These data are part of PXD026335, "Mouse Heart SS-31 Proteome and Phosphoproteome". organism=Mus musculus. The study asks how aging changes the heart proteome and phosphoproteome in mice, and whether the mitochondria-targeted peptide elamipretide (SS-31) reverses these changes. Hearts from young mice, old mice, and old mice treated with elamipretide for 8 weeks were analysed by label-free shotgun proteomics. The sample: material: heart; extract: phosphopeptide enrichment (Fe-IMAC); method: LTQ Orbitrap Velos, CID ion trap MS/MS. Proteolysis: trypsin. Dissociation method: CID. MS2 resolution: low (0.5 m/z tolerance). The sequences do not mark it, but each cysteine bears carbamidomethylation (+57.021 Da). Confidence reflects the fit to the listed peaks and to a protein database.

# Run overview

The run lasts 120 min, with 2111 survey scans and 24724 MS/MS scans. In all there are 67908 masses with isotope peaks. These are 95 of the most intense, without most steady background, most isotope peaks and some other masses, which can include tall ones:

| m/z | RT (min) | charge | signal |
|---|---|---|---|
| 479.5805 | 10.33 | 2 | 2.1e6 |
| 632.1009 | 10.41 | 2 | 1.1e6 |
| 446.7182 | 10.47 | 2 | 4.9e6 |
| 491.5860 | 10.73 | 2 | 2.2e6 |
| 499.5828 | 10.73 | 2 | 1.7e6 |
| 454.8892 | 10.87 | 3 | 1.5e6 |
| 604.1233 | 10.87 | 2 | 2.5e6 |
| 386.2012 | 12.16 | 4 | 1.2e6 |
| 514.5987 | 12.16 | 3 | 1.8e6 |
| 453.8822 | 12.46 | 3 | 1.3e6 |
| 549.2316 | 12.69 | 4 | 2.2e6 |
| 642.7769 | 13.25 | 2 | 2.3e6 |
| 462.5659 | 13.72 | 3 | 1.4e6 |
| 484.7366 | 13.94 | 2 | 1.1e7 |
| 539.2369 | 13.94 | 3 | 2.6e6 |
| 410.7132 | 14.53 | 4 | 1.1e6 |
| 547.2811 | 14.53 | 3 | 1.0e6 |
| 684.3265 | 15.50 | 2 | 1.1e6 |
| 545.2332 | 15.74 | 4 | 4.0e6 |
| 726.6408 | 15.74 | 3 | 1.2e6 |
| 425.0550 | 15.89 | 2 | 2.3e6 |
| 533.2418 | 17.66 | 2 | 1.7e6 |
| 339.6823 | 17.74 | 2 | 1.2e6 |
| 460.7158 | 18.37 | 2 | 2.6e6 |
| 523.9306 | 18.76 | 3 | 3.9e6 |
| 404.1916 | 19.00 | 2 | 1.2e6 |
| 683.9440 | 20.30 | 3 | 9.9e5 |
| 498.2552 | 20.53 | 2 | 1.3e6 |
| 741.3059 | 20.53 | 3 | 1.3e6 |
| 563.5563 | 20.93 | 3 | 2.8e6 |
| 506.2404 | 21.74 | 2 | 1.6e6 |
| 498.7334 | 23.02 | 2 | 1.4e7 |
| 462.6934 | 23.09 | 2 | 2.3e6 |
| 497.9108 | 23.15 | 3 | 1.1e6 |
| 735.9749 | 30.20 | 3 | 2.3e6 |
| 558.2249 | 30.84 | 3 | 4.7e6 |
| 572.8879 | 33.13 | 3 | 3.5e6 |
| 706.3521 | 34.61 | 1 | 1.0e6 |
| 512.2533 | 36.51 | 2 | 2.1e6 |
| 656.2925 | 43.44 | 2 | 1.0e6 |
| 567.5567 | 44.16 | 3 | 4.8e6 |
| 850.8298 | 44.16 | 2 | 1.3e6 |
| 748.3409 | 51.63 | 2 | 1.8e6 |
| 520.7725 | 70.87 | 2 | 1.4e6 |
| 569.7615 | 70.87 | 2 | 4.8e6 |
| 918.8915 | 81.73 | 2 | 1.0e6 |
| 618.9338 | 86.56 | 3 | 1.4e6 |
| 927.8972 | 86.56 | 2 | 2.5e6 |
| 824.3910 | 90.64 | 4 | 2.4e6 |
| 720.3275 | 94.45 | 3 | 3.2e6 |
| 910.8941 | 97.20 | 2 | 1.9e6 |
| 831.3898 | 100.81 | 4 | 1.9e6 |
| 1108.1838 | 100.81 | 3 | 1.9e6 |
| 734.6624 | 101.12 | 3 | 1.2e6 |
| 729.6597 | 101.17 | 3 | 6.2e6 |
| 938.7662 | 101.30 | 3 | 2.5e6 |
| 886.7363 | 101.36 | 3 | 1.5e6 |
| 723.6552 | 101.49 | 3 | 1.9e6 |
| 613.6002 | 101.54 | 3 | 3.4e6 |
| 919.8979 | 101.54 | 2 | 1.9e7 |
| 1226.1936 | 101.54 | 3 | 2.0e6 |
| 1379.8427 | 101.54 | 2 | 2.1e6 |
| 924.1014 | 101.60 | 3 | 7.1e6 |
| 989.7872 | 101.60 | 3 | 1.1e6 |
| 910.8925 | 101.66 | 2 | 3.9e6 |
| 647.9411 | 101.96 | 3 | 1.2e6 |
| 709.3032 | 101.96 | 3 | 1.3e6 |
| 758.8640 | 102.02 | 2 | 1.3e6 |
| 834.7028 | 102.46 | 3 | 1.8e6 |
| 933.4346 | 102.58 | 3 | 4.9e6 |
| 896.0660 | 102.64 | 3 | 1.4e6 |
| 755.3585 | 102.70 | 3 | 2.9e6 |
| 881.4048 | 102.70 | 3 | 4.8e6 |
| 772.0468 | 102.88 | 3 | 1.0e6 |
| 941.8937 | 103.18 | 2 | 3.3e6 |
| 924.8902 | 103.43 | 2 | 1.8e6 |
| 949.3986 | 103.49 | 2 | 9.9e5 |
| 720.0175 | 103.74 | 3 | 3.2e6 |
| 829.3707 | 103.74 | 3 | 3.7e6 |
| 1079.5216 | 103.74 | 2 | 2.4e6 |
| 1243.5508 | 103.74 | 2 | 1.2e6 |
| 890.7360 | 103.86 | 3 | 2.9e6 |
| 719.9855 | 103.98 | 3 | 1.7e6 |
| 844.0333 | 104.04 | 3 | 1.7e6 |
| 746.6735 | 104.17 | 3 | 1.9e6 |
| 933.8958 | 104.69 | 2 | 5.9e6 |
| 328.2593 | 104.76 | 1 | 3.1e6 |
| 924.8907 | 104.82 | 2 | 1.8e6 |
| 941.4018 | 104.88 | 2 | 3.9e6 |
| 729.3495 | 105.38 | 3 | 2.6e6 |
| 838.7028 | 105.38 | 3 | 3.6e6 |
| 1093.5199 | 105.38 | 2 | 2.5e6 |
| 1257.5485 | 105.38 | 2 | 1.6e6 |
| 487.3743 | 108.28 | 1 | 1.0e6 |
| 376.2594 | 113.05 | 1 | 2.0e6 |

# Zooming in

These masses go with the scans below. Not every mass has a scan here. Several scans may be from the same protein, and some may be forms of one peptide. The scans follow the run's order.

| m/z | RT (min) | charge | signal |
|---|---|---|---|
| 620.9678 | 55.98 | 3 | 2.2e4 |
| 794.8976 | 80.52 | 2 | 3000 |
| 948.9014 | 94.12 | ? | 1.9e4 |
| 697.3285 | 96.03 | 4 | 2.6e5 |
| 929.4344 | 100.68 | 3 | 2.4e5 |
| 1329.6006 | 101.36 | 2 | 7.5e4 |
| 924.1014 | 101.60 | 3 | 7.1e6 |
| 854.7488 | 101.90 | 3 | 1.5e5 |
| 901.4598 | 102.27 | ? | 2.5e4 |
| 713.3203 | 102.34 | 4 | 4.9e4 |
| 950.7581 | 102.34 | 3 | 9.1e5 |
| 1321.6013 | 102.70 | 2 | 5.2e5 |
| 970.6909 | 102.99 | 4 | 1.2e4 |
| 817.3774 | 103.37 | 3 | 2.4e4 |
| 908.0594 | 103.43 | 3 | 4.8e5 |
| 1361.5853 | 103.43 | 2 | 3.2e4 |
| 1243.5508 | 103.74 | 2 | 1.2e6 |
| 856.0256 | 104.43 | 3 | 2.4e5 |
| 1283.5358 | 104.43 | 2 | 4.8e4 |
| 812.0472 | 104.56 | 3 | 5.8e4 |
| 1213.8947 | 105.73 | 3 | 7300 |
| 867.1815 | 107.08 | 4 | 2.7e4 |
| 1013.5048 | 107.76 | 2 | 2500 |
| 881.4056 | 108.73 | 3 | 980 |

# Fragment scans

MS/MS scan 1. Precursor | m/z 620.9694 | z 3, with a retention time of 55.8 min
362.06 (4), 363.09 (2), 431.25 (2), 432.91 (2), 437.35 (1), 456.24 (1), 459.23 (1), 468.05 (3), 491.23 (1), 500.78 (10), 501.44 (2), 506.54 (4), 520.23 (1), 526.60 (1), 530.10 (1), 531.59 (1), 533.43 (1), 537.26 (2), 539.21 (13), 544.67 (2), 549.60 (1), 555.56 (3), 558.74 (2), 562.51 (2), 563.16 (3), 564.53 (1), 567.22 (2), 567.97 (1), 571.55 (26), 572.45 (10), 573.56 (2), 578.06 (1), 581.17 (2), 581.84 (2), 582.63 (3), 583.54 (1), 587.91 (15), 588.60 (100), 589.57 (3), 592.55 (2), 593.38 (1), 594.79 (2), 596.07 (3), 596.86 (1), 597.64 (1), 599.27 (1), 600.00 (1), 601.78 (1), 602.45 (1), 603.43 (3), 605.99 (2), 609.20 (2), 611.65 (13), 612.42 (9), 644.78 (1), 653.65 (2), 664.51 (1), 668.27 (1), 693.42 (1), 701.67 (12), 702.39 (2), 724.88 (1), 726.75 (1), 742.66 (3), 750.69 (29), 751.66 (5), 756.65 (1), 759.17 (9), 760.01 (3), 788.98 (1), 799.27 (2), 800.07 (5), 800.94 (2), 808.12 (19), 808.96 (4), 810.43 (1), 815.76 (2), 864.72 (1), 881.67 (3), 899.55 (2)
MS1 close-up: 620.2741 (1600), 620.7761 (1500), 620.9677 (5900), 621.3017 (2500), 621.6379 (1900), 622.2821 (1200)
Candidate: VFDPEGKGS[Phospho]LKADYVR (very likely, 95%)
Protein: Myosin regulatory light chain 2, ventricular/cardiac muscle isoform (Myl2, P51667)
Interpreted peaks:
- 588.60: precursor-H3PO4+++
- 750.69: y13++
- 808.12: y14++
- 539.21: y14+++
- 701.67: y13-H3PO4++ or y12++
- 500.78: y13+++
- 759.17: y14-H3PO4++
- 881.67: y15++
- 432.91: y7++

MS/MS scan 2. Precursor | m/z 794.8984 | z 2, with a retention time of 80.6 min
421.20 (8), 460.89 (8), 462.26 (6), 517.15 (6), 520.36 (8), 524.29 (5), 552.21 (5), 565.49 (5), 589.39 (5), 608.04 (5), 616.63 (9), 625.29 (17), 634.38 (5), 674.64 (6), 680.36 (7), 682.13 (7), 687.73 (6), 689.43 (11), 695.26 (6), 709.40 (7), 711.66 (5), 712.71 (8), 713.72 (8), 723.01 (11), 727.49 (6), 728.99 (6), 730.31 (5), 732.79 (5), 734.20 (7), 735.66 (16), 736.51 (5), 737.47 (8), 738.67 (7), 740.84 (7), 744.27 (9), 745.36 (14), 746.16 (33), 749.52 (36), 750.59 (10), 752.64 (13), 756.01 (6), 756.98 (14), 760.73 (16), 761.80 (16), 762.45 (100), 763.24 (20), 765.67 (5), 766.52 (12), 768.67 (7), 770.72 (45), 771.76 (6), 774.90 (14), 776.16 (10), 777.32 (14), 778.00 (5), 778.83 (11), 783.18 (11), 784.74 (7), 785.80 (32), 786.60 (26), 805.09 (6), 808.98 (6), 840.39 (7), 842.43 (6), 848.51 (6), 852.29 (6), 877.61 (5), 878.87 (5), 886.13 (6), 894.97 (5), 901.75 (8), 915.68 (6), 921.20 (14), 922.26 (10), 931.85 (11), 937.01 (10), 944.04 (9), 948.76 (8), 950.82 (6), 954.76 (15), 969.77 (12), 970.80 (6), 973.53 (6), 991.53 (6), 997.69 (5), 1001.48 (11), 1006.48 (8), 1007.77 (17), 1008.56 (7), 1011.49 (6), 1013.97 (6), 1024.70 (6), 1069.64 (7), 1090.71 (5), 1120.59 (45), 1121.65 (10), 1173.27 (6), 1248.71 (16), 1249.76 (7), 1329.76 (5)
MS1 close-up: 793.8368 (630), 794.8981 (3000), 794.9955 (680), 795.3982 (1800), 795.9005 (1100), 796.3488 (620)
Candidate: [Formyl]-VNVKNEEIDEMIK (long shot, 30%); else something unlisted (likely, 70%)
Protein: Myosin regulatory light chain 2, ventricular/cardiac muscle isoform (Myl2, P51667), if the peptide is right
Interpreted peaks:
- 1120.59: y9
- 785.80: precursor-H2O++
- 1248.71: y10
- 954.76: b8
- 1121.65: y9 isotope
- 1006.48: y8
- 520.36: y4
- 1249.76: y10 isotope
- 1069.64: b9
- 565.49: b5-H2O
- 877.61: y7

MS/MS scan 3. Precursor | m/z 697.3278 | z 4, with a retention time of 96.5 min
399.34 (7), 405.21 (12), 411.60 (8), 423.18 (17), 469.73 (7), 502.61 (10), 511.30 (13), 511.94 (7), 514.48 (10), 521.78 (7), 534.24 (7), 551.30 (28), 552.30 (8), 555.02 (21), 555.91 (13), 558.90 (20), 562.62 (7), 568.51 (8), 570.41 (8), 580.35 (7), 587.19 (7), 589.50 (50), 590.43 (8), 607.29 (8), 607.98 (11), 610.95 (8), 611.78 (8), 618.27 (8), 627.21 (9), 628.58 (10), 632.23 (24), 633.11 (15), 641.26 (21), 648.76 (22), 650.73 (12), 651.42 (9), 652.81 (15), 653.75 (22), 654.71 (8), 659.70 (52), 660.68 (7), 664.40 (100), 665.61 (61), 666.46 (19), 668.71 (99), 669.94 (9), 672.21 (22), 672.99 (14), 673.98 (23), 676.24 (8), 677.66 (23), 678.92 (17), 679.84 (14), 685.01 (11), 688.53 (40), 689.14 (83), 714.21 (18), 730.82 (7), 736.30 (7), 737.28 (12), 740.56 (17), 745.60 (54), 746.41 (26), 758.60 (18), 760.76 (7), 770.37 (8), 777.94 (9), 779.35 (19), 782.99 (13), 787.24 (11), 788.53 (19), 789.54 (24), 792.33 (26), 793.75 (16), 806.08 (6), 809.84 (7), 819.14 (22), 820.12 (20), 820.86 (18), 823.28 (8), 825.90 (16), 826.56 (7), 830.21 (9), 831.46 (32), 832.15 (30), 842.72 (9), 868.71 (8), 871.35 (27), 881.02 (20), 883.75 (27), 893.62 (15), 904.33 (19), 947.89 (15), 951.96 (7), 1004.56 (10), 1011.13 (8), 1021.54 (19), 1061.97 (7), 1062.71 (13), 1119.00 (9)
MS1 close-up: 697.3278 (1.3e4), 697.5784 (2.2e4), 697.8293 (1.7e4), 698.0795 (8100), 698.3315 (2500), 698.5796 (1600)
Candidate: KRIEGGSS[Phospho]NVFSM[Oxidation]FEQTQIQEFK (toss-up, 45%); else KRIEGGSSNVFS[Phospho]M[Oxidation]FEQTQIQEFK (long shot, 30%); else KRIEGGS[Phospho]SNVFSM[Oxidation]FEQTQIQEFK (long shot, 25%)
Too few site-determining ions to place the modification firmly.
Protein: Myosin regulatory light chain 2, ventricular/cardiac muscle isoform (Myl2, P51667)
Interpreted peaks, taking the likeliest candidate:
- 664.40: y5
- 745.60: b13++
- 589.50: b15+++
- 551.30: y4
- 792.33: y6
- 819.14: b14++
- 641.26: b6
- 1021.54: y8
- 423.18: y3
- 893.62: y7
- 628.58: b11++
- 552.30: y4 isotope
- 534.24: y4-NH3
- 736.30: b13-H2O++
- 1061.97: b18++
- 809.84: b14-H2O++
- 399.34: b8-H3PO4++

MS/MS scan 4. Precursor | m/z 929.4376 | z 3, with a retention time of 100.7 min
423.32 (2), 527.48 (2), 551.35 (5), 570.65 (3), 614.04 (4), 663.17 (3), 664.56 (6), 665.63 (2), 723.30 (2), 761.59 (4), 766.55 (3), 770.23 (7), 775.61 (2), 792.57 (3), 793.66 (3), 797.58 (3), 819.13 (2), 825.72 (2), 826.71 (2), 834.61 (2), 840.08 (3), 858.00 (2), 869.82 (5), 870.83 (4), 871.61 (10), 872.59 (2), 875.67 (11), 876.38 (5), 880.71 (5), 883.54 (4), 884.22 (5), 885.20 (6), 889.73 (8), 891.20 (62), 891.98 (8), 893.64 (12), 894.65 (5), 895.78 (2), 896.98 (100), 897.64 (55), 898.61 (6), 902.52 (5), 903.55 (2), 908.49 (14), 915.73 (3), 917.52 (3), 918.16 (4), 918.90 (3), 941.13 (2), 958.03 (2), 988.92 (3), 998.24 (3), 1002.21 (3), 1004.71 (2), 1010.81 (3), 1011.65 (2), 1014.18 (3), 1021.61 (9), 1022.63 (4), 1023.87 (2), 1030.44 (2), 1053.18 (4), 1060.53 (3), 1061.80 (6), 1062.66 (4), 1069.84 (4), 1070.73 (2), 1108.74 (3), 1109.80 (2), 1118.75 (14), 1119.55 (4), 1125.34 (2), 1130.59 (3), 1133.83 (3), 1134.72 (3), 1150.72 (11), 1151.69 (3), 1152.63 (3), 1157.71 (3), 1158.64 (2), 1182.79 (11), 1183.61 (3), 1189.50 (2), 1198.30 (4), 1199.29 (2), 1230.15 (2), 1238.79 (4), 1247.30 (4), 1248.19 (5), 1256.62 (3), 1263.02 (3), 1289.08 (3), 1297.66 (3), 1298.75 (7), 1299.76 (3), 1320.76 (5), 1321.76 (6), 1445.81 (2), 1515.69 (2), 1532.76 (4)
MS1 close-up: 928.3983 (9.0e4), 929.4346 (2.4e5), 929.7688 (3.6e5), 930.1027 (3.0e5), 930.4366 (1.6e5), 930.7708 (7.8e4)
Candidate: KRIEGGS[Phospho]SNVFSM[Oxidation]FEQTQIQEFK (toss-up, 45%); else KRIEGGSS[Phospho]NVFSM[Oxidation]FEQTQIQEFK (toss-up, 40%); else KRIEGGSSNVFS[Phospho]M[Oxidation]FEQTQIQEFK (long shot, 15%)
Too few site-determining ions to place the modification firmly.
Protein: Myosin regulatory light chain 2, ventricular/cardiac muscle isoform (Myl2, P51667)
Interpreted peaks, taking the likeliest candidate:
- 896.98: precursor-H3PO4+++
- 1118.75: b19++
- 893.64: y7
- 875.67: y7-H2O
- 1150.72: y9
- 1182.79: b20++
- 1021.61: y8
- 664.56: y5
- 551.35: y4
- 894.65: y7 isotope
- 1198.30: b21-H3PO4++
- 883.54: b15++
- 1022.63: y8 isotope
- 1133.83: b20-H3PO4++
- 792.57: y6
- 766.55: y12++
- 1151.69: y9 isotope
- 840.08: y13++
- 1297.66: y10
- 1157.71: b11-H3PO4
- 1130.59: y19++
- 797.58: b8-H3PO4
- 527.48: b4
- 834.61: b15-H3PO4++
- 423.32: y3
- 665.63: y5 isotope
- 1158.64: b11-H3PO4 isotope

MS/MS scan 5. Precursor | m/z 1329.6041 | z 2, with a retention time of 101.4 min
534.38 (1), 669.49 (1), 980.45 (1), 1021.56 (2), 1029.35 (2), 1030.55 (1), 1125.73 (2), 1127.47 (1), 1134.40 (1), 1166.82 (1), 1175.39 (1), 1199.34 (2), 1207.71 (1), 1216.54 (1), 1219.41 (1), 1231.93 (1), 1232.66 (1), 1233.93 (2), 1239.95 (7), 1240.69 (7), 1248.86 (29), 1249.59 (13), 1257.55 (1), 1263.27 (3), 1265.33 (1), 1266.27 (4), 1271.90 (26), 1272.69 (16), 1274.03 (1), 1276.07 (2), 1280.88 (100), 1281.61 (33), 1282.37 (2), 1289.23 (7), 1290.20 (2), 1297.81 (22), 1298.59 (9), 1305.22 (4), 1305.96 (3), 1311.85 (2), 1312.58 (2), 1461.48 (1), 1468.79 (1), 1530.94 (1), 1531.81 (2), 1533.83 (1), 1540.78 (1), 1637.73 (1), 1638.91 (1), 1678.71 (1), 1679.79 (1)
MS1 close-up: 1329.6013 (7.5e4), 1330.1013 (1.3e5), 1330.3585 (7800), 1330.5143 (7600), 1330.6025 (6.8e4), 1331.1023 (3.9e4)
Candidate: RIEGGSS[Phospho]NVFSM[Oxidation]FEQTQIQEFK (toss-up, 50%); else RIEGGS[Phospho]SNVFSM[Oxidation]FEQTQIQEFK (toss-up, 40%)
Too few site-determining ions to place the modification firmly.
Protein: Myosin regulatory light chain 2, ventricular/cardiac muscle isoform (Myl2, P51667)
Interpreted peaks, taking the likeliest candidate:
- 1280.88: precursor-H3PO4++
- 1297.81: y10
- 1029.35: b10-H3PO4
- 1021.56: y8
- 669.49: b7-H3PO4

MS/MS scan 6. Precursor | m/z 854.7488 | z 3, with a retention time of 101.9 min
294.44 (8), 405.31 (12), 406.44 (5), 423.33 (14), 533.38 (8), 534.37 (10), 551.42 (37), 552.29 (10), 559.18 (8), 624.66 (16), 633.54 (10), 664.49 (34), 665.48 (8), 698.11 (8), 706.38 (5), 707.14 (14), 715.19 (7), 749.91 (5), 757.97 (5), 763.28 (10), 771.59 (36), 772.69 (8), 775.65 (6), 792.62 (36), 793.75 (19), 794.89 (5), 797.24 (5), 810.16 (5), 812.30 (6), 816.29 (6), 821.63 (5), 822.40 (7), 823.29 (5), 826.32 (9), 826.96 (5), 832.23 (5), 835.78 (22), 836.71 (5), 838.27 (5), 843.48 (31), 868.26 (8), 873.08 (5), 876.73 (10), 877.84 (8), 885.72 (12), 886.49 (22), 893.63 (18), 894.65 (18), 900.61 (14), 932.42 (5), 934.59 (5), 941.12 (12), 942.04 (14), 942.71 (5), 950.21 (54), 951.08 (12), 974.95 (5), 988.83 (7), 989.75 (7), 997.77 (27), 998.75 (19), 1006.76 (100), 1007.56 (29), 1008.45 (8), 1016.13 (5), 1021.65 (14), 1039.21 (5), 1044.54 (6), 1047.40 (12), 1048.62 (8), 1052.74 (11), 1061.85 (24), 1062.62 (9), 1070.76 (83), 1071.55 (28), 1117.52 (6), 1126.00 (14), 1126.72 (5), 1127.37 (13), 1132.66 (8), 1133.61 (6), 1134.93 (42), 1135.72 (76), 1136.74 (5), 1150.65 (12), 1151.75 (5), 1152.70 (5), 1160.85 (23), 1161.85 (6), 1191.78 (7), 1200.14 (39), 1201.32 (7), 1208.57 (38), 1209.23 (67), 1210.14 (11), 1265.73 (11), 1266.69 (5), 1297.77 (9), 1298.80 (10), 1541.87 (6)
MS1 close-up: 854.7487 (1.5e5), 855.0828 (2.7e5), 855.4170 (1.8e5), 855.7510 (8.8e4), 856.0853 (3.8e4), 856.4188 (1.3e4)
Candidate: RIEGGSSNVFSMFEQTQIQEFK (near certain, 99%)
Protein: Myosin regulatory light chain 2, ventricular/cardiac muscle isoform (Myl2, P51667)
Interpreted peaks:
- 1006.76: b18++
- 1070.76: b19++
- 950.21: b17++
- 1134.93: b20++
- 1208.57: b21++
- 551.42: y4
- 771.59: b14++
- 792.62: y6
- 664.49: y5
- 997.77: b18-H2O++
- 1061.85: b19-H2O++
- 835.78: b15++
- 793.75: y6 isotope
- 893.63: y7
- 624.66: b12-H2O++
- 423.33: y3
- 707.14: b13++
- 900.61: b9
- 1021.65: y8
- 941.12: b17-H2O++
- 405.31: y3-H2O
- 1150.65: y9
- 1265.73: b12
- 534.37: y4-NH3
- 552.29: y4 isotope
- 633.54: b12++
- 1297.77: y10
- 665.48: y5 isotope
- 1132.66: y9-H2O
- 294.44: y2
- 533.38: y4-H2O
- 715.19: y11++
- 1541.87: b14
- 1133.61: y9-H2O isotope
- 1151.75: y9 isotope
- 832.23: y13++
- 406.44: y3-H2O isotope
- 1266.69: b12 isotope

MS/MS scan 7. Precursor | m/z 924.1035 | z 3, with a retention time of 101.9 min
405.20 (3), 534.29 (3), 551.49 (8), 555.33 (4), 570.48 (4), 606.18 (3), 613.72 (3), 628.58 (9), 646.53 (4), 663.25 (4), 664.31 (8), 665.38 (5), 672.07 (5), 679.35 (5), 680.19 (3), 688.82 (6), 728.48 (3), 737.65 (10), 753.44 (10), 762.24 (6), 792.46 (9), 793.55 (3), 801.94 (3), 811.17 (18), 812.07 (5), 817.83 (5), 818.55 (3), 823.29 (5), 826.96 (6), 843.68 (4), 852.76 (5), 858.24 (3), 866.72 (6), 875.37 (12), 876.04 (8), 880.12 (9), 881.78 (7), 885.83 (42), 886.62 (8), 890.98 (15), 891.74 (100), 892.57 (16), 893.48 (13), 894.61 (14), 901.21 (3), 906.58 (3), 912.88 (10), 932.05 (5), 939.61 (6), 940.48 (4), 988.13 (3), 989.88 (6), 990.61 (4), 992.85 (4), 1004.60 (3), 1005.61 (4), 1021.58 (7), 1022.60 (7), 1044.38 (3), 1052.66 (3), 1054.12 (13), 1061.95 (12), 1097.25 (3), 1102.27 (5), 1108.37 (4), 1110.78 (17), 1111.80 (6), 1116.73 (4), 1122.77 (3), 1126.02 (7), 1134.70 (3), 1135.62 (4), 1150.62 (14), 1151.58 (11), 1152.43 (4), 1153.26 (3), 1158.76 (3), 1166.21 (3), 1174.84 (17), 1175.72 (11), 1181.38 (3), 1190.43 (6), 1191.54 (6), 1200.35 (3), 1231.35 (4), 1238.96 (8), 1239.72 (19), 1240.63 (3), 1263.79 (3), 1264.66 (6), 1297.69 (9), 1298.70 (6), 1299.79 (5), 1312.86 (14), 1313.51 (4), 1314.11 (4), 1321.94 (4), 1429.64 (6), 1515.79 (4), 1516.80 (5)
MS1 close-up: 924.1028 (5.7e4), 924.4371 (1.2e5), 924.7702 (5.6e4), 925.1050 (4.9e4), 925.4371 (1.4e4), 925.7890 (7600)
Candidate: KRIEGGSS[Phospho]NVFSMFEQTQIQEFK (toss-up, 45%); else KRIEGGSSNVFS[Phospho]MFEQTQIQEFK (long shot, 30%); else KRIEGGS[Phospho]SNVFSMFEQTQIQEFK (long shot, 20%)
Too few site-determining ions to place the modification firmly.
Protein: Myosin regulatory light chain 2, ventricular/cardiac muscle isoform (Myl2, P51667)
Interpreted peaks, taking the likeliest candidate:
- 891.74: precursor-H3PO4+++
- 811.17: b14++
- 1110.78: b19++
- 1174.84: b20++
- 1150.62: y9
- 1312.86: b22++ or y22-H2O++
- 1054.12: b18++
- 875.37: b15++ or y7-H2O
- 1061.95: b19-H3PO4++
- 1151.58: y9 isotope
- 737.65: b13++
- 792.46: y6
- 1297.69: y10
- 628.58: b11++
- 664.31: y5
- 1021.58: y8
- 1298.70: y10 isotope
- 1515.79: y12
- 1263.79: b22-H3PO4++
- 405.20: y3-H2O
- 728.48: b7
- 793.55: y6 isotope

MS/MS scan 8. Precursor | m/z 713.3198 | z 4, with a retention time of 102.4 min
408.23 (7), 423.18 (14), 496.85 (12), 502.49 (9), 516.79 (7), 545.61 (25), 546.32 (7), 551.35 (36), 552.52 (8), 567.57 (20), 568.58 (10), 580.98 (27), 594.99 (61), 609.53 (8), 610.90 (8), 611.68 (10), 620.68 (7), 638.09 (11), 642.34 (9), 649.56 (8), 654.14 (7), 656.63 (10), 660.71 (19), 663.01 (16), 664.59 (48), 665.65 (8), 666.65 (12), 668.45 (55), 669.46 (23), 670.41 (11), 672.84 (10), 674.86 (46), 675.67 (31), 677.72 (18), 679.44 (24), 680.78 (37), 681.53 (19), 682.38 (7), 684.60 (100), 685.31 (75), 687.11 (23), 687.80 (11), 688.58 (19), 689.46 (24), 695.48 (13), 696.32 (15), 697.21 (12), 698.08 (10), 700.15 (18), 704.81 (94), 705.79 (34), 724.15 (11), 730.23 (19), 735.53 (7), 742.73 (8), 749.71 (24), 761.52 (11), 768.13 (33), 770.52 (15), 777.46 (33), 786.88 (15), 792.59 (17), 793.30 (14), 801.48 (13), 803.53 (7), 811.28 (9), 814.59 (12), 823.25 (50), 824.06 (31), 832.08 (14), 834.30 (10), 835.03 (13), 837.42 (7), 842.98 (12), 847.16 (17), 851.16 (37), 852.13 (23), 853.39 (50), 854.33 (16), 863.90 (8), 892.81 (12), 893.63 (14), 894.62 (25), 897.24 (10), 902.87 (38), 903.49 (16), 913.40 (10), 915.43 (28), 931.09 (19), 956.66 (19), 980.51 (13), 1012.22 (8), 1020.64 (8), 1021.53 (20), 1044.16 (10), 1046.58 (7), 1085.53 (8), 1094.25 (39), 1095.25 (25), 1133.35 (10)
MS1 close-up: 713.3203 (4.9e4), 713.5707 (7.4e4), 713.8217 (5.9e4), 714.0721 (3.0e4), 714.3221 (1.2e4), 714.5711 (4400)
Relative to scan 6, this peptide measures about 288.03 Da heavier. Shared peaks include that scan's y3, y4, y5, y6, y7, y8 and y13++. Shifted by that mass, divided by the ion's charge: that scan's b12++ to 777.46 (b13++ here), b13++ to 851.16 (b14++ here), b14++ to 915.43 (b15++ here), b17++ to 1094.25 (b18++ here).
Candidate: KRIEGGS[Phospho]S[Phospho]NVFSMFEQTQIQEFK (very likely, 90%); else KRIEGGSS[Phospho]NVFS[Phospho]MFEQTQIQEFK (long shot, 5%)
Too few site-determining ions to place the modification firmly.
Protein: Myosin regulatory light chain 2, ventricular/cardiac muscle isoform (Myl2, P51667)
Interpreted peaks, taking the likeliest candidate:
- 594.99: b10++
- 668.45: b11++
- 853.39: b21+++
- 664.59: y5
- 1094.25: b18++
- 851.16: b14++
- 551.35: y4
- 777.46: b13++
- 915.43: b15++
- 1021.53: y8
- 792.59: y6
- 663.01: b12-H3PO4++
- 832.08: y13++
- 893.63: y7
- 423.18: y3
- 552.52: y4 isotope
- 665.65: y5 isotope
- 620.68: b16-H3PO4+++

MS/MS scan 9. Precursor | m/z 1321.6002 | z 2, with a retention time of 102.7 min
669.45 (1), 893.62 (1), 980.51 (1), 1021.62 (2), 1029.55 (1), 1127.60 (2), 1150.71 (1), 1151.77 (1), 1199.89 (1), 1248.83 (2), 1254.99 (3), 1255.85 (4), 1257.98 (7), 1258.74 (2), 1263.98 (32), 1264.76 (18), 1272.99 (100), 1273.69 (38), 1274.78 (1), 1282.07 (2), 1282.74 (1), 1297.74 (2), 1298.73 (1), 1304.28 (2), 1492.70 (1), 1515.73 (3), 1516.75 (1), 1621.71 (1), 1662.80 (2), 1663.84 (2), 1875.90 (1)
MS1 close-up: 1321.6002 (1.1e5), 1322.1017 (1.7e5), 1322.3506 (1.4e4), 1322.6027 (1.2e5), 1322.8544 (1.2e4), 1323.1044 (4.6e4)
Candidate: RIEGGSS[Phospho]NVFSMFEQTQIQEFK (toss-up, 50%); else RIEGGS[Phospho]SNVFSMFEQTQIQEFK (toss-up, 40%)
Too few site-determining ions to place the modification firmly.
Protein: Myosin regulatory light chain 2, ventricular/cardiac muscle isoform (Myl2, P51667)
Interpreted peaks, taking the likeliest candidate:
- 1272.99: precursor-H3PO4++
- 1515.73: y12
- 1662.80: y13
- 1297.74: y10
- 1663.84: y13 isotope
- 1021.62: y8
- 1127.60: b10
- 1516.75: y12 isotope
- 893.62: y7
- 1029.55: b10-H3PO4
- 1298.73: y10 isotope
- 980.51: b9
- 1492.70: b13
- 1621.71: b14
- 669.45: b7-H3PO4
- 1150.71: y9

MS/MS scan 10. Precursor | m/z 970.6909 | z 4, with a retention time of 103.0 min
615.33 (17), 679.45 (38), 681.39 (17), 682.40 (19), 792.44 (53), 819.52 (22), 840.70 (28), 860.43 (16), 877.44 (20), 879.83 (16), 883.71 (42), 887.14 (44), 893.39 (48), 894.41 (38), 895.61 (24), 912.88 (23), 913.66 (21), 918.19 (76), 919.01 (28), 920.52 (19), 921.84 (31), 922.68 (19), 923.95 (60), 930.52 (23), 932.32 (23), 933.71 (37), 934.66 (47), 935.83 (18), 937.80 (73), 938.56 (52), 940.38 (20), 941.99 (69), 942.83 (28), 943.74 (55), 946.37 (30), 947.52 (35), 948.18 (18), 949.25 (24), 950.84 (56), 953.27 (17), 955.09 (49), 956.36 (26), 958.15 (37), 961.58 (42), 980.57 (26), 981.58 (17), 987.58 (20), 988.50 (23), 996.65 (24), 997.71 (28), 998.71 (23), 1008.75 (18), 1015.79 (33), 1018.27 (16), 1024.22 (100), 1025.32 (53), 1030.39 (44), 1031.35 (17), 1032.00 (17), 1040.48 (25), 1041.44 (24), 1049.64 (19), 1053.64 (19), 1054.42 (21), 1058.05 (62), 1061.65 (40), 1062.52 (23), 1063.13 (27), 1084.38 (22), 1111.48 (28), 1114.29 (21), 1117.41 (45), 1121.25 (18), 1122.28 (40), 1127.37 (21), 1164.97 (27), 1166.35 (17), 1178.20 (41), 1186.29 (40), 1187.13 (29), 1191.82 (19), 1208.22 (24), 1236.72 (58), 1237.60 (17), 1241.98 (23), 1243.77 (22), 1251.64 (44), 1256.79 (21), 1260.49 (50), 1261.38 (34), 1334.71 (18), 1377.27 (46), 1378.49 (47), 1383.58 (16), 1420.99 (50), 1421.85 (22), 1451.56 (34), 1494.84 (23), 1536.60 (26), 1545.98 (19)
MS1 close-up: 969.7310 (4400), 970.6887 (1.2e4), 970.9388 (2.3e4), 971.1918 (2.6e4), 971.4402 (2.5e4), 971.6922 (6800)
Candidate: RIEGGSS[Phospho]NVFSM[Oxidation]FEQTQIQEFKEAFTIM[Oxidation]DQNR (toss-up, 55%); else RIEGGS[Phospho]SNVFSM[Oxidation]FEQTQIQEFKEAFTIM[Oxidation]DQNR (toss-up, 40%)
Too few site-determining ions to place the modification firmly.
Protein: Myosin regulatory light chain 2, ventricular/cardiac muscle isoform (Myl2, P51667)
Interpreted peaks, taking the likeliest candidate:
- 1058.05: y17++
- 923.95: b23+++
- 792.44: y6
- 1420.99: b24++
- 1260.49: y20++
- 893.39: y7
- 1377.27: y22++
- 1030.39: b26+++
- 1122.28: y18++
- 679.45: y5
- 933.71: b16++
- 946.37: precursor-H3PO4++++
- 1111.48: y9
- 980.57: b9
- 1040.48: y8
- 819.52: b14++
- 1054.42: b18++
- 1256.79: b21++
- 1127.37: b10
- 981.58: b9 isotope
- 681.39: b12++

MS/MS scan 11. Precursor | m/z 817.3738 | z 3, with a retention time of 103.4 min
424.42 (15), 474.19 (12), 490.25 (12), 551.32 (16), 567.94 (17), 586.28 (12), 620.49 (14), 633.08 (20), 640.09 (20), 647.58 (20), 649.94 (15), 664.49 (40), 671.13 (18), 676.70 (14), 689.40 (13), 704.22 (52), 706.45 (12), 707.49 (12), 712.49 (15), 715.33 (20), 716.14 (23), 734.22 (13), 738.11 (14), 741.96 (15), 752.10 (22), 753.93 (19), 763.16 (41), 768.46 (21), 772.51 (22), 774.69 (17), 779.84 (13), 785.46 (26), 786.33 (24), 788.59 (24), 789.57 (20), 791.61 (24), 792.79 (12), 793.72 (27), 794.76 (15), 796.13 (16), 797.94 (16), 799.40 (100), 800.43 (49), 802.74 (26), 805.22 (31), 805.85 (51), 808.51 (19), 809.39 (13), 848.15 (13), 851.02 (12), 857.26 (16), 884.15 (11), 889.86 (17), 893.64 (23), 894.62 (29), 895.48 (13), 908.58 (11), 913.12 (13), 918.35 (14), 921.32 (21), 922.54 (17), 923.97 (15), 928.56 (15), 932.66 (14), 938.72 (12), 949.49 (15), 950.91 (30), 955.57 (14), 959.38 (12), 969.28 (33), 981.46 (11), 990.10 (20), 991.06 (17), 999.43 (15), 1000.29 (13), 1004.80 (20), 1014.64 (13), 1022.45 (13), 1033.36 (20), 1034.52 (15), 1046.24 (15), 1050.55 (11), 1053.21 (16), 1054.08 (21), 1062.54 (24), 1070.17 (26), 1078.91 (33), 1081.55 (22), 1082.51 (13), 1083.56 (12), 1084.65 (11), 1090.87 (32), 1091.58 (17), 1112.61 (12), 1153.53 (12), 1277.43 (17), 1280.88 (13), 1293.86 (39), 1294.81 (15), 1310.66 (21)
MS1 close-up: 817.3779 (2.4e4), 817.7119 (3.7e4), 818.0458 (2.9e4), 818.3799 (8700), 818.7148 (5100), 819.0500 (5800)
Candidate: [Formyl]-IEGGSSNVFSM[Oxidation]FEQTQIQEFK (long shot, 35%); else something unlisted (likely, 65%)
Protein: Myosin regulatory light chain 2, ventricular/cardiac muscle isoform (Myl2, P51667), if the peptide is right
Interpreted peaks:
- 664.49: y5
- 1078.91: b19++
- 1090.87: y19++
- 990.10: y16++
- 715.33: b13++
- 551.32: y4
- 1014.64: b18++
- 1153.53: b11

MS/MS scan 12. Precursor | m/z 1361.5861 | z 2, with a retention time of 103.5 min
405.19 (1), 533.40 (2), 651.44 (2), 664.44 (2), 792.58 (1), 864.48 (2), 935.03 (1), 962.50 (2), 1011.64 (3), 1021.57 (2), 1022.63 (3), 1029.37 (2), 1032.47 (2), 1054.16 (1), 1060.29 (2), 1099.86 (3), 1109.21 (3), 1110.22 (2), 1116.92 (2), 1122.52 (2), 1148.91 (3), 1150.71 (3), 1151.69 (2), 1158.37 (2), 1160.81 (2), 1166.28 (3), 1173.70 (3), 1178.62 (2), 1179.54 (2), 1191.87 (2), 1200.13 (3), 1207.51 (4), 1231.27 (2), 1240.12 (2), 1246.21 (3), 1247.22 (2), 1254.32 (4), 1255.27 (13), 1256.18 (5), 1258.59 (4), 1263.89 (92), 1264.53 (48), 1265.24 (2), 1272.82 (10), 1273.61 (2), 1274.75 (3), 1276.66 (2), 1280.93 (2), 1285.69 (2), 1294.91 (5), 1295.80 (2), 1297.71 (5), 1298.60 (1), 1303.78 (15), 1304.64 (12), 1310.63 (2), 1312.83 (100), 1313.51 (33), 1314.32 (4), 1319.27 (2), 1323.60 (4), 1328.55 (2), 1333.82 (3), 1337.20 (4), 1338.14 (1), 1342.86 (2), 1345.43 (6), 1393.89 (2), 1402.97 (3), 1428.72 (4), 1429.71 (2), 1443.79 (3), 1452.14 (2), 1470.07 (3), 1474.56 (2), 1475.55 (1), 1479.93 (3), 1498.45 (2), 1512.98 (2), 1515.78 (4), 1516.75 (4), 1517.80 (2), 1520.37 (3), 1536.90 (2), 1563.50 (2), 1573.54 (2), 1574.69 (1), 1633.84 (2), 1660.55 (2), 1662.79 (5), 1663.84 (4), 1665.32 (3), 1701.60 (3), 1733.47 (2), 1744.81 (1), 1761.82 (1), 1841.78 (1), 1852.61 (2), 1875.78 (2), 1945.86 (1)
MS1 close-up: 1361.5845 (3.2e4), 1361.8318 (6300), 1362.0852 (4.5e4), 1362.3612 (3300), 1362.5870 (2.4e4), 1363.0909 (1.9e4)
Against scan 6, the neutral mass is about 159.93 Da heavier. Recurring here: scan 6's y8, y9 and y10. Moved by the same mass: that scan's b14 to 1701.60.
Candidate: RIEGGS[Phospho]S[Phospho]NVFSMFEQTQIQEFK (near certain, 99%)
Protein: Myosin regulatory light chain 2, ventricular/cardiac muscle isoform (Myl2, P51667)
Interpreted peaks:
- 1312.83: precursor-H3PO4++
- 1297.71: y10
- 1662.79: y13
- 1207.51: b10
- 1515.78: y12
- 1516.75: y12 isotope
- 1428.72: y11
- 1663.84: y13 isotope
- 1150.71: y9
- 1166.28: b20-H3PO4++
- 1701.60: b14
- 1276.66: b11-H2O
- 962.50: b9-H3PO4
- 533.40: y4-H2O
- 1429.71: y11 isotope
- 1021.57: y8
- 1151.69: y9 isotope
- 1298.60: y10 isotope

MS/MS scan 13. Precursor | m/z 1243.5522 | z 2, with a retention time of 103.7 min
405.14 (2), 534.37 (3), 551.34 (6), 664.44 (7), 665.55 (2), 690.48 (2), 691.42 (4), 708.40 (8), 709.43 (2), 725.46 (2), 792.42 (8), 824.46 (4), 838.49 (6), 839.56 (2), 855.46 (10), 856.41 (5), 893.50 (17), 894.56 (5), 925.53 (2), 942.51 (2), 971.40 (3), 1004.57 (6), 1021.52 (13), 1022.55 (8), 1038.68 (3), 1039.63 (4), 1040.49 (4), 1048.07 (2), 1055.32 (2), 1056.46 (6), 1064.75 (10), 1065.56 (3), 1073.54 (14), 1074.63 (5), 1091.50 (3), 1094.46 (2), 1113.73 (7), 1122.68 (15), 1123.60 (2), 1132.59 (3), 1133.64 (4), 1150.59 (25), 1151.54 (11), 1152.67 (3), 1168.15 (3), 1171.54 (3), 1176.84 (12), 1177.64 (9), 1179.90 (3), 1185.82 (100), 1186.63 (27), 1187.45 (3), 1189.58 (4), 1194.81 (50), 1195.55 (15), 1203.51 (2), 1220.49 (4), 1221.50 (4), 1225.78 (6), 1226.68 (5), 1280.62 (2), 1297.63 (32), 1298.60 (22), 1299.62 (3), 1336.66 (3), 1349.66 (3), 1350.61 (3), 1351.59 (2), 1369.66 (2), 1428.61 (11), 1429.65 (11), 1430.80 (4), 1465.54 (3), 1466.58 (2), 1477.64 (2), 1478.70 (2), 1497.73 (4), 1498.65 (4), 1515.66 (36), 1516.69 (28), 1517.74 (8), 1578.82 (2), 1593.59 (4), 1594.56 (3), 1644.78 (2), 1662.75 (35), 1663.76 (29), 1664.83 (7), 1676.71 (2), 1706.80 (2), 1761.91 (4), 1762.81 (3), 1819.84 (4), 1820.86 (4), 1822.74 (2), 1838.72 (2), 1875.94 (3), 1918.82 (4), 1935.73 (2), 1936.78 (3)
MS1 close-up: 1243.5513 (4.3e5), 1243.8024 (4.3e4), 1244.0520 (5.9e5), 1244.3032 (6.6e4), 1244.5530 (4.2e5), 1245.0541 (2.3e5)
Against scan 12, this peptide measures about 236.07 Da lighter. Shared peaks include scan 12's y8, y9, y10, y11, y12 and y13. Moved by the same mass: that scan's b10 to 971.40 (b9 here), b14 to 1465.54 (b13 here).
Candidate: IEGGS[Phospho]SNVFSMFEQTQIQEFK (likely, 65%); else IEGGSS[Phospho]NVFSMFEQTQIQEFK (long shot, 30%)
Too few site-determining ions to place the modification firmly.
Protein: Myosin regulatory light chain 2, ventricular/cardiac muscle isoform (Myl2, P51667)
Interpreted peaks, taking the likeliest candidate:
- 1194.81: precursor-H3PO4++
- 1515.66: y12
- 1662.75: y13
- 1297.63: y10
- 1663.76: y13 isotope
- 1516.69: y12 isotope
- 1150.59: y9
- 1298.60: y10 isotope
- 893.50: y7
- 1122.68: y19++
- 1073.54: y19-H3PO4++
- 1021.52: y8
- 1429.65: y11 isotope
- 1428.61: y11
- 1151.54: y9 isotope
- 1022.55: y8 isotope
- 792.42: y6
- 664.44: y5
- 1004.57: y8-NH3
- 551.34: y4
- 894.56: y7 isotope
- 1593.59: b14
- 824.46: b8
- 1918.82: b17-NH3
- 1497.73: y12-H2O
- 1189.58: b11
- 1761.91: y14
- 1132.59: y9-H2O
- 1762.81: y14 isotope
- 1465.54: b13
- 1336.66: b12
- 1171.54: b11-H2O
- 1875.94: y15
- 971.40: b9
- 1594.56: b14 isotope
- 1091.50: b11-H3PO4
- 665.55: y5 isotope
- 1644.78: y13-H2O
- 405.14: y3-H2O
- 1676.71: b15-H2O
- 1280.62: y10-NH3
- 1822.74: b16
- 1935.73: b17
- 1466.58: b13 isotope

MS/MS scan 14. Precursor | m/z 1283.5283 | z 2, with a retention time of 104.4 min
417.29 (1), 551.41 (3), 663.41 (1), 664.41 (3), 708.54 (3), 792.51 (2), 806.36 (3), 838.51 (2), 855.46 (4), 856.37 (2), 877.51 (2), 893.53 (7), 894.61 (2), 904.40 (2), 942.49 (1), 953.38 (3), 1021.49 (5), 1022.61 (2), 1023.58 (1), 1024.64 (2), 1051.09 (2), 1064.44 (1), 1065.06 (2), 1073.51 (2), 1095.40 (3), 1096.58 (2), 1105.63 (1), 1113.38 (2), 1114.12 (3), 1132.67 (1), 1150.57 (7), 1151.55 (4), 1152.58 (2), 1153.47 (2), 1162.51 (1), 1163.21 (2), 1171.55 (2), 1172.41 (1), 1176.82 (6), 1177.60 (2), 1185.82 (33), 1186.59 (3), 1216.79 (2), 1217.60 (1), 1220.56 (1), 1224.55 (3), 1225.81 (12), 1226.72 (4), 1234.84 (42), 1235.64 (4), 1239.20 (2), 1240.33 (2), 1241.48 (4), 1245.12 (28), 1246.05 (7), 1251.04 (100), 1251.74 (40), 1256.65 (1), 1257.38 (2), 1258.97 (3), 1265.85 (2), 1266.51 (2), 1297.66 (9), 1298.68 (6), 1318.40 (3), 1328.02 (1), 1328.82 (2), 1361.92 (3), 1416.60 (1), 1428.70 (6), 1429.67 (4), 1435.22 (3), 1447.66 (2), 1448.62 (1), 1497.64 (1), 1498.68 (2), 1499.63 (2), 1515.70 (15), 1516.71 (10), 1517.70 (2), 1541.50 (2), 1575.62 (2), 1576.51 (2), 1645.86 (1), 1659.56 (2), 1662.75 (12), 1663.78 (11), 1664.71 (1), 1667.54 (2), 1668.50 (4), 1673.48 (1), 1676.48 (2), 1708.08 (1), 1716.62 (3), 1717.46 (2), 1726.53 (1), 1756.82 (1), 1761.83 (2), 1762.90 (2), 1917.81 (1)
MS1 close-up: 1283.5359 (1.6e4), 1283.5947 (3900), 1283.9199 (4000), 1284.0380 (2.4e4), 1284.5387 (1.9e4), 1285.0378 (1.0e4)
Compared with scan 12, the neutral mass is about 156.12 Da lighter. Shared peaks include that scan's y8, y9, y10, y11, y12 and y13.
Candidate: IEGGS[Phospho]S[Phospho]NVFSMFEQTQIQEFK (very likely, 90%)
Protein: Myosin regulatory light chain 2, ventricular/cardiac muscle isoform (Myl2, P51667)
Interpreted peaks:
- 1234.84: precursor-H3PO4++
- 1515.70: y12
- 1662.75: y13
- 1663.78: y13 isotope
- 1516.71: y12 isotope
- 1297.66: y10
- 1150.57: y9
- 893.53: y7
- 1428.70: y11
- 1298.68: y10 isotope
- 1021.49: y8
- 1429.67: y11 isotope
- 1151.55: y9 isotope
- 1241.48: a11
- 1318.40: b12-H3PO4
- 806.36: b8-H3PO4
- 664.41: y5
- 551.41: y4
- 953.38: b9-H3PO4
- 792.51: y6
- 1022.61: y8 isotope
- 904.40: b8
- 1113.38: y19-H3PO4++
- 1576.51: b14-H3PO4 isotope
- 1498.68: y12-NH3
- 894.61: y7 isotope
- 1575.62: b14-H3PO4
- 1499.63: y12-NH3 isotope
- 1917.81: b17-H3PO4

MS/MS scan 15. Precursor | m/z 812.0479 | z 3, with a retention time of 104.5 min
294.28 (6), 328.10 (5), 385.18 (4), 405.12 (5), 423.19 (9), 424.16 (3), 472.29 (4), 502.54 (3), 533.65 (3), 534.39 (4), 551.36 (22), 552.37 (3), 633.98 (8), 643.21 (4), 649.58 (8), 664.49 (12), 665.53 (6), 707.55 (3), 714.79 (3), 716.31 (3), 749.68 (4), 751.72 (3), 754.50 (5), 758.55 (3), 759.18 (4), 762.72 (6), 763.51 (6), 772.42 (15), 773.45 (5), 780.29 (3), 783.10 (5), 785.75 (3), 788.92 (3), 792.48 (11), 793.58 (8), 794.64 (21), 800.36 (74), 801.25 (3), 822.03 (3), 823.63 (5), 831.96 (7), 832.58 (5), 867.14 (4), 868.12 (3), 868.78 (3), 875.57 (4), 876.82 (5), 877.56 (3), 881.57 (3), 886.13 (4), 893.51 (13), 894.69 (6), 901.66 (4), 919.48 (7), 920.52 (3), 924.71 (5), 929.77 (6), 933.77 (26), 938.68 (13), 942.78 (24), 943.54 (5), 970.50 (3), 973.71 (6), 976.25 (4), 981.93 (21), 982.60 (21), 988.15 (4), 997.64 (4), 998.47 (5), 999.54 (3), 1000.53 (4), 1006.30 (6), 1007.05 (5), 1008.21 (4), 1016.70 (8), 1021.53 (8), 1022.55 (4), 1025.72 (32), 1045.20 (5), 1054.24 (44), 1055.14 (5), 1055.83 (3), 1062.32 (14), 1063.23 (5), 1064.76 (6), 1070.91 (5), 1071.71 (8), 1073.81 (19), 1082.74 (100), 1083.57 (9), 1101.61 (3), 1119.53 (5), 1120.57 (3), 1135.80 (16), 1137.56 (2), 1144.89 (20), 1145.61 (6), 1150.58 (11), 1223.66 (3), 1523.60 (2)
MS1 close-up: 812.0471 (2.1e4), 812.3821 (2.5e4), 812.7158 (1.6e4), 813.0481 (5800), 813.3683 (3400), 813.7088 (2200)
Relative to scan 6, this peptide measures about 128.10 Da lighter. Shared peaks include that scan's y3, y4, y5, y6, y7, y8, y9 and y13++. Shifted by that mass, divided by the ion's charge: scan 6's b9 to 772.42 (b8 here), b12 to 1137.56 (b11 here), b18++ to 942.78 (b17++ here), b21++ to 1144.89 (b20++ here).
Candidate: [Formyl]-IEGGSSNVFSMFEQTQIQEFK (likely, 80%); else something unlisted (long shot, 20%)
Protein: Myosin regulatory light chain 2, ventricular/cardiac muscle isoform (Myl2, P51667), if the peptide is right
Interpreted peaks:
- 1082.74: y19++
- 1054.24: y18++
- 1025.72: y17++
- 942.78: b17++
- 551.36: y4
- 981.93: y16++
- 1144.89: b20++
- 1073.81: y19-H2O++
- 1135.80: b20-H2O++
- 772.42: b8
- 893.51: y7
- 938.68: y15++
- 664.49: y5
- 792.48: y6
- 1150.58: y9
- 423.19: y3
- 1021.53: y8
- 919.48: b9
- 831.96: y13++
- 665.53: y5 isotope
- 894.69: y7 isotope
- 294.28: y2
- 1119.53: b11-H2O
- 773.45: b8 isotope
- 328.10: b3
- 1022.55: y8 isotope
- 472.29: b5
- 385.18: b4
- 920.52: b9 isotope
- 552.37: y4 isotope
- 881.57: y14++
- 758.55: y12++
- 424.16: y3 isotope
- 1120.57: b11-H2O isotope
- 1137.56: b11

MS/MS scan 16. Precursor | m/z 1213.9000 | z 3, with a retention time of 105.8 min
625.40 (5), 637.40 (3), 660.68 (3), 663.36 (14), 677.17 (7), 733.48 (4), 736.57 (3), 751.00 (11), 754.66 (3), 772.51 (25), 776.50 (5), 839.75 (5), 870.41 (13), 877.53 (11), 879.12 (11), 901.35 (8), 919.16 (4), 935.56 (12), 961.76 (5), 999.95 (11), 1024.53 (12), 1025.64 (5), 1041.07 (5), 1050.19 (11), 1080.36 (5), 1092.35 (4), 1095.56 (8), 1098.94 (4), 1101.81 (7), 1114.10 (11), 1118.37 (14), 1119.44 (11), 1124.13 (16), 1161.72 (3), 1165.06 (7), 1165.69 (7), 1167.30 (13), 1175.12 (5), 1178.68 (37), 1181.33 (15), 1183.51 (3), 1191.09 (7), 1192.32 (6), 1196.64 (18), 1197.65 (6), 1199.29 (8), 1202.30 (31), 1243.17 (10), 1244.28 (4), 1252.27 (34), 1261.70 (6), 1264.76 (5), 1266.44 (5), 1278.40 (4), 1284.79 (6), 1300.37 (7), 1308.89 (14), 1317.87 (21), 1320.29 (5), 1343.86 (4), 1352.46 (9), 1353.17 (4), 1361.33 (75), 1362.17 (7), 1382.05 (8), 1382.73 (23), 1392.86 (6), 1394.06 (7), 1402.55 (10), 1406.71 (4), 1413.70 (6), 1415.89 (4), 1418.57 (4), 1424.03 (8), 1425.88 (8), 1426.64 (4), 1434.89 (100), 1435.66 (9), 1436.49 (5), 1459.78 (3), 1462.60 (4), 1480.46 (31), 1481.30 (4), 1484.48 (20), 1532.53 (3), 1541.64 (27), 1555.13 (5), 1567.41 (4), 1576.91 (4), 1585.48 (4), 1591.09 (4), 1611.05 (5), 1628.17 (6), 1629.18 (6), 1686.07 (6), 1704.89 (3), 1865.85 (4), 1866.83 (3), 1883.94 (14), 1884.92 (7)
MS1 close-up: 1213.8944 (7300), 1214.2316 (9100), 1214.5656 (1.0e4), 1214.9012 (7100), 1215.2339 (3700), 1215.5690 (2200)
Candidate: [Formyl]-IEGGSSNVFSMFEQTQIQEFKEAFTIMDQNR (likely, 80%); else something unlisted (long shot, 20%)
Protein: Myosin regulatory light chain 2, ventricular/cardiac muscle isoform (Myl2, P51667), if the peptide is right
Interpreted peaks:
- 1434.89: y23++
- 1361.33: y22++
- 1178.68: y19++
- 1252.27: y20++
- 1480.46: b26-H2O++
- 1541.64: b14
- 772.51: b8
- 1317.87: y21++
- 1484.48: y24++
- 1124.13: y29+++
- 1308.89: b23++ or y21-H2O++
- 1883.94: b17
- 663.36: y5
- 1167.30: y30+++
- 935.56: y15++
- 1024.53: y8
- 1050.19: y17++
- 879.12: y14++ or y21+++
- 877.53: y7
- 1114.10: y18++
- 999.95: y16++
- 1243.17: y20-H2O++
- 1382.05: b24++
- 1095.56: y9
- 1884.92: b17 isotope
- 1413.70: b13
- 776.50: y6
- 1025.64: y8 isotope

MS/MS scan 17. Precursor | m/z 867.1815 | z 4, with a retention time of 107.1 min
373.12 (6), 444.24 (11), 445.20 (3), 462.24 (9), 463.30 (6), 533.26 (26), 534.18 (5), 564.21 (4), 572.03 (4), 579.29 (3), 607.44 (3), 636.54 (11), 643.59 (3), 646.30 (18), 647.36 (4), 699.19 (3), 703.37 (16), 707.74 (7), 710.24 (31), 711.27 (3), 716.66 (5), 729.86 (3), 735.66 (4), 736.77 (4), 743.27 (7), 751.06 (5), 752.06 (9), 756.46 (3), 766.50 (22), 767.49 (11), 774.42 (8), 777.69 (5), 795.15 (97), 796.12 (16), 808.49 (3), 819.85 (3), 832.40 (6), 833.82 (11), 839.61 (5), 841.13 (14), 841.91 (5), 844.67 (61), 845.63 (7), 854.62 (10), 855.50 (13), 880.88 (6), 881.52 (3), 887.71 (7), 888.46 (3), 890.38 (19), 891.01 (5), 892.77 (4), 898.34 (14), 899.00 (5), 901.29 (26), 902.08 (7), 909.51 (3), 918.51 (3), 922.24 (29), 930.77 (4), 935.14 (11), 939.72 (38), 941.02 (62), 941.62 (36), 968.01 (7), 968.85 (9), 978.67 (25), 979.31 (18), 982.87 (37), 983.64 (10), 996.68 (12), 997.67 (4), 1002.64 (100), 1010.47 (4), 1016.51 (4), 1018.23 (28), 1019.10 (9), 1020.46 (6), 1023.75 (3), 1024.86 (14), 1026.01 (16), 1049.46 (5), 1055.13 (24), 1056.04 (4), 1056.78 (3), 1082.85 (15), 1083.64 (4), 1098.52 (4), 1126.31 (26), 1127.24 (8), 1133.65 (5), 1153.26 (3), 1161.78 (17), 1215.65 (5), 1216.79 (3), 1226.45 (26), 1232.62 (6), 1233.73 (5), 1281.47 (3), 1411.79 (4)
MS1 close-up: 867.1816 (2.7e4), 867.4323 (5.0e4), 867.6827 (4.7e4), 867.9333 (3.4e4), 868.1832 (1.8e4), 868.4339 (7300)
Candidate: [Formyl]-FQSAAIGALQEASEAYLVGLFEDTNLCAIHAK (very likely, 85%); else something unlisted (long shot, 15%)
Protein: Histone H3.3 (H3-3a, P84244) (or a close relative)
Interpreted peaks:
- 1002.64: y28+++
- 795.15: y14++
- 941.02: y26+++
- 844.67: y15++
- 939.72: b18++
- 982.87: y17++
- 710.24: y12++
- 1018.23: y18++
- 1226.45: y22++
- 901.29: y16++
- 1126.31: y20++
- 533.26: b5
- 978.67: y27+++
- 1055.13: y30+++
- 766.50: y13++
- 890.38: b17++
- 646.30: b6
- 1161.78: y21++
- 703.37: b7
- 1026.01: y29+++
- 1082.85: y19++
- 1024.86: b20++
- 898.34: y24+++
- 444.24: b4-H2O or b9++
- 636.54: y11++
- 833.82: b16++
- 462.24: b4
- 752.06: b15++
- 774.42: b8
- 968.01: b19++
- 373.12: b3-H2O
- 534.18: b5 isotope
- 1215.65: b12
- 647.36: b6 isotope
- 1216.79: b12 isotope
- 756.46: b8-H2O
- 909.51: y8-NH3

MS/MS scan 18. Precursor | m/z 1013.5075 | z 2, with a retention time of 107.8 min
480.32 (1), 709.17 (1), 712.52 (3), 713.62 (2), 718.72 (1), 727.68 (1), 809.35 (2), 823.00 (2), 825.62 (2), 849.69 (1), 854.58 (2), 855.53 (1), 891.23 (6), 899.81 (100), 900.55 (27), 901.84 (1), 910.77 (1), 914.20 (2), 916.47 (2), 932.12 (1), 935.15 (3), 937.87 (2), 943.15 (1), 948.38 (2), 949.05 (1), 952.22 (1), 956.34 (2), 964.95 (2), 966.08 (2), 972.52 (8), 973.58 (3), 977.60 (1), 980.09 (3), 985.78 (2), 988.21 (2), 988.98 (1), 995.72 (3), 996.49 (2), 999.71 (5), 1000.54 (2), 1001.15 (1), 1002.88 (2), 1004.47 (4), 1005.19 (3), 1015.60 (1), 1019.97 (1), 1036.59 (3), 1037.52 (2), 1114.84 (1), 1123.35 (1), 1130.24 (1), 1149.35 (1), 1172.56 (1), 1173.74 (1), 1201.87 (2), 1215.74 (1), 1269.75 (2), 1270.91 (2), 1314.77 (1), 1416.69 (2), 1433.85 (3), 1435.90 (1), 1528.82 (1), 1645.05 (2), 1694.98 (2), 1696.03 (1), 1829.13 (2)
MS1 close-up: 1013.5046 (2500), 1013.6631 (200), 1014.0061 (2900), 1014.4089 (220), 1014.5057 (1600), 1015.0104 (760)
Candidate: [Formyl]-EAPGPINFTVFLTMFGEK (long shot, 35%); else something unlisted (likely, 65%)
Protein: Myosin regulatory light chain 2, ventricular/cardiac muscle isoform (Myl2, P51667) (or a close relative), if the peptide is right
Interpreted peaks:
- 899.81: y16++
- 972.52: y8
- 973.58: y8 isotope
- 935.15: y17++
- 1036.59: b10-H2O
- 712.52: y6
- 1433.85: y12
- 1037.52: b10-H2O isotope

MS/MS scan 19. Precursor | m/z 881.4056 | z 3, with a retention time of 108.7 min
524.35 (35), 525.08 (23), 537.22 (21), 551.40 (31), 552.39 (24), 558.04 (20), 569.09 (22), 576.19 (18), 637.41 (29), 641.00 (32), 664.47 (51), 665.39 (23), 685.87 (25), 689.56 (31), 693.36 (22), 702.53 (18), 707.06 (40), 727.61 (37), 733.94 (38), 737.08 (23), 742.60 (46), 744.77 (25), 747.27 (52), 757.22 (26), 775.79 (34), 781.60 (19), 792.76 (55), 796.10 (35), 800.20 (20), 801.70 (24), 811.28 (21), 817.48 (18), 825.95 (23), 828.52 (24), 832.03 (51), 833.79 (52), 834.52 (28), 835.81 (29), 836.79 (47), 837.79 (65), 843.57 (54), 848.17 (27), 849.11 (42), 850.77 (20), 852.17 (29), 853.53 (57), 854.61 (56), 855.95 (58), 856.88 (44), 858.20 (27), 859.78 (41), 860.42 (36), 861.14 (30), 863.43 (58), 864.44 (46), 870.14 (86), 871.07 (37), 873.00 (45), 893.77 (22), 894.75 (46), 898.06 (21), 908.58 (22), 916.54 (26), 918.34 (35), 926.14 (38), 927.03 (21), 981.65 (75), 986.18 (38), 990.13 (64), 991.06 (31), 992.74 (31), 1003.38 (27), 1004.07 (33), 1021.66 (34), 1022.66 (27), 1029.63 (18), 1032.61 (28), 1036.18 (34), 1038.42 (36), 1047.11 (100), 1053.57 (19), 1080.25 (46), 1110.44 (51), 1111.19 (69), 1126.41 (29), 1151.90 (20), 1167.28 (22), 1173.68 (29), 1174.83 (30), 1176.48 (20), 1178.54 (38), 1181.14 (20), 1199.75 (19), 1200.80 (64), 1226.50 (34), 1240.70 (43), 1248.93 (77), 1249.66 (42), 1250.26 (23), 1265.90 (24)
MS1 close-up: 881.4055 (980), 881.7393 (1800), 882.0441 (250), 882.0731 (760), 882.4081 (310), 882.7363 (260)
Candidate: RIEGGSSNVFS[Phospho]MFEQTQIQEFK (toss-up, 45%); else RIEGGSS[Phospho]NVFSMFEQTQIQEFK (long shot, 25%); else RIEGGS[Phospho]SNVFSMFEQTQIQEFK (long shot, 25%)
Too few site-determining ions to place the modification firmly.
Protein: Myosin regulatory light chain 2, ventricular/cardiac muscle isoform (Myl2, P51667)
Interpreted peaks, taking the likeliest candidate:
- 1248.93: b21++
- 990.13: b17++
- 747.27: b13++
- 664.47: y5
- 849.11: precursor-H3PO4+++
- 926.14: b16++
- 1021.66: y8
- 551.40: y4
- 1022.66: y8 isotope
- 665.39: y5 isotope
- 1199.75: b21-H3PO4++
- 1029.63: b10-H2O

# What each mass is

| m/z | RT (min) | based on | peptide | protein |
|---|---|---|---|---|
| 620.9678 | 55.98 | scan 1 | VFDPEGKGS[Phospho]LKADYVR | Myl2 |
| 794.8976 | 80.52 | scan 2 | [Formyl]-VNVKNEEIDEMIK (only a guess) | Myl2, if the peptide is right |
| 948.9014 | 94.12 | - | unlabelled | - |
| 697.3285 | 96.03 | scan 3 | KRIEGGSS[Phospho]NVFSM[Oxidation]FEQTQIQEFK (site uncertain) | Myl2 |
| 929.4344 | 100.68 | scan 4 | KRIEGGS[Phospho]SNVFSM[Oxidation]FEQTQIQEFK (site uncertain) | Myl2 |
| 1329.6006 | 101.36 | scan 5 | RIEGGSS[Phospho]NVFSM[Oxidation]FEQTQIQEFK (site uncertain) | Myl2 |
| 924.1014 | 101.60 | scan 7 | KRIEGGSS[Phospho]NVFSMFEQTQIQEFK (site uncertain) | Myl2 |
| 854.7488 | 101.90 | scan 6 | RIEGGSSNVFSMFEQTQIQEFK | Myl2 |
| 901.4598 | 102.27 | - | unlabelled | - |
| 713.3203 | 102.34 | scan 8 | KRIEGGS[Phospho]S[Phospho]NVFSMFEQTQIQEFK (site uncertain) | Myl2 |
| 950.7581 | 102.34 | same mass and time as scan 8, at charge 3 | KRIEGGS[Phospho]S[Phospho]NVFSMFEQTQIQEFK (site uncertain) | Myl2 |
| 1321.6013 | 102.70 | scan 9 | RIEGGSS[Phospho]NVFSMFEQTQIQEFK (site uncertain) | Myl2 |
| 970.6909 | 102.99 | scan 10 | RIEGGSS[Phospho]NVFSM[Oxidation]FEQTQIQEFKEAFTIM[Oxidation]DQNR (site uncertain) | Myl2 |
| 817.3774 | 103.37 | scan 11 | [Formyl]-IEGGSSNVFSM[Oxidation]FEQTQIQEFK (only a guess) | Myl2, if the peptide is right |
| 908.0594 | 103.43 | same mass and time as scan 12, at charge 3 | RIEGGS[Phospho]S[Phospho]NVFSMFEQTQIQEFK | Myl2 |
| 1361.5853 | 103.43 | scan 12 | RIEGGS[Phospho]S[Phospho]NVFSMFEQTQIQEFK | Myl2 |
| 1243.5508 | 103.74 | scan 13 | IEGGS[Phospho]SNVFSMFEQTQIQEFK (site uncertain) | Myl2 |
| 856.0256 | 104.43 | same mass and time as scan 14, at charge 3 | IEGGS[Phospho]S[Phospho]NVFSMFEQTQIQEFK | Myl2 |
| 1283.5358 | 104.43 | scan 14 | IEGGS[Phospho]S[Phospho]NVFSMFEQTQIQEFK | Myl2 |
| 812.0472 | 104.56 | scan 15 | [Formyl]-IEGGSSNVFSMFEQTQIQEFK (uncertain) | Myl2, if the peptide is right |
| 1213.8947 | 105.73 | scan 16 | [Formyl]-IEGGSSNVFSMFEQTQIQEFKEAFTIMDQNR (uncertain) | Myl2, if the peptide is right |
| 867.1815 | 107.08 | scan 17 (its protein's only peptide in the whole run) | [Formyl]-FQSAAIGALQEASEAYLVGLFEDTNLCAIHAK | H3-3a (or a close relative) (rests on one peptide) |
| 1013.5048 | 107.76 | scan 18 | [Formyl]-EAPGPINFTVFLTMFGEK (only a guess) | Myl2 (or a close relative), if the peptide is right |
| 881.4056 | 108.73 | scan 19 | RIEGGSSNVFS[Phospho]MFEQTQIQEFK (site uncertain) | Myl2 |

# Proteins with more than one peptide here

- Scans 1, 3, 4, 5, 6, 7, 8, 9, 10, 12, 13, 14 and 19: 5 peptides of Myosin regulatory light chain 2, ventricular/cardiac muscle isoform (Myl2, P51667). These scans cover residues 8-40 and 105-120 of its 166 residues. Scans 2, 11, 15, 16 and 18 may belong here too.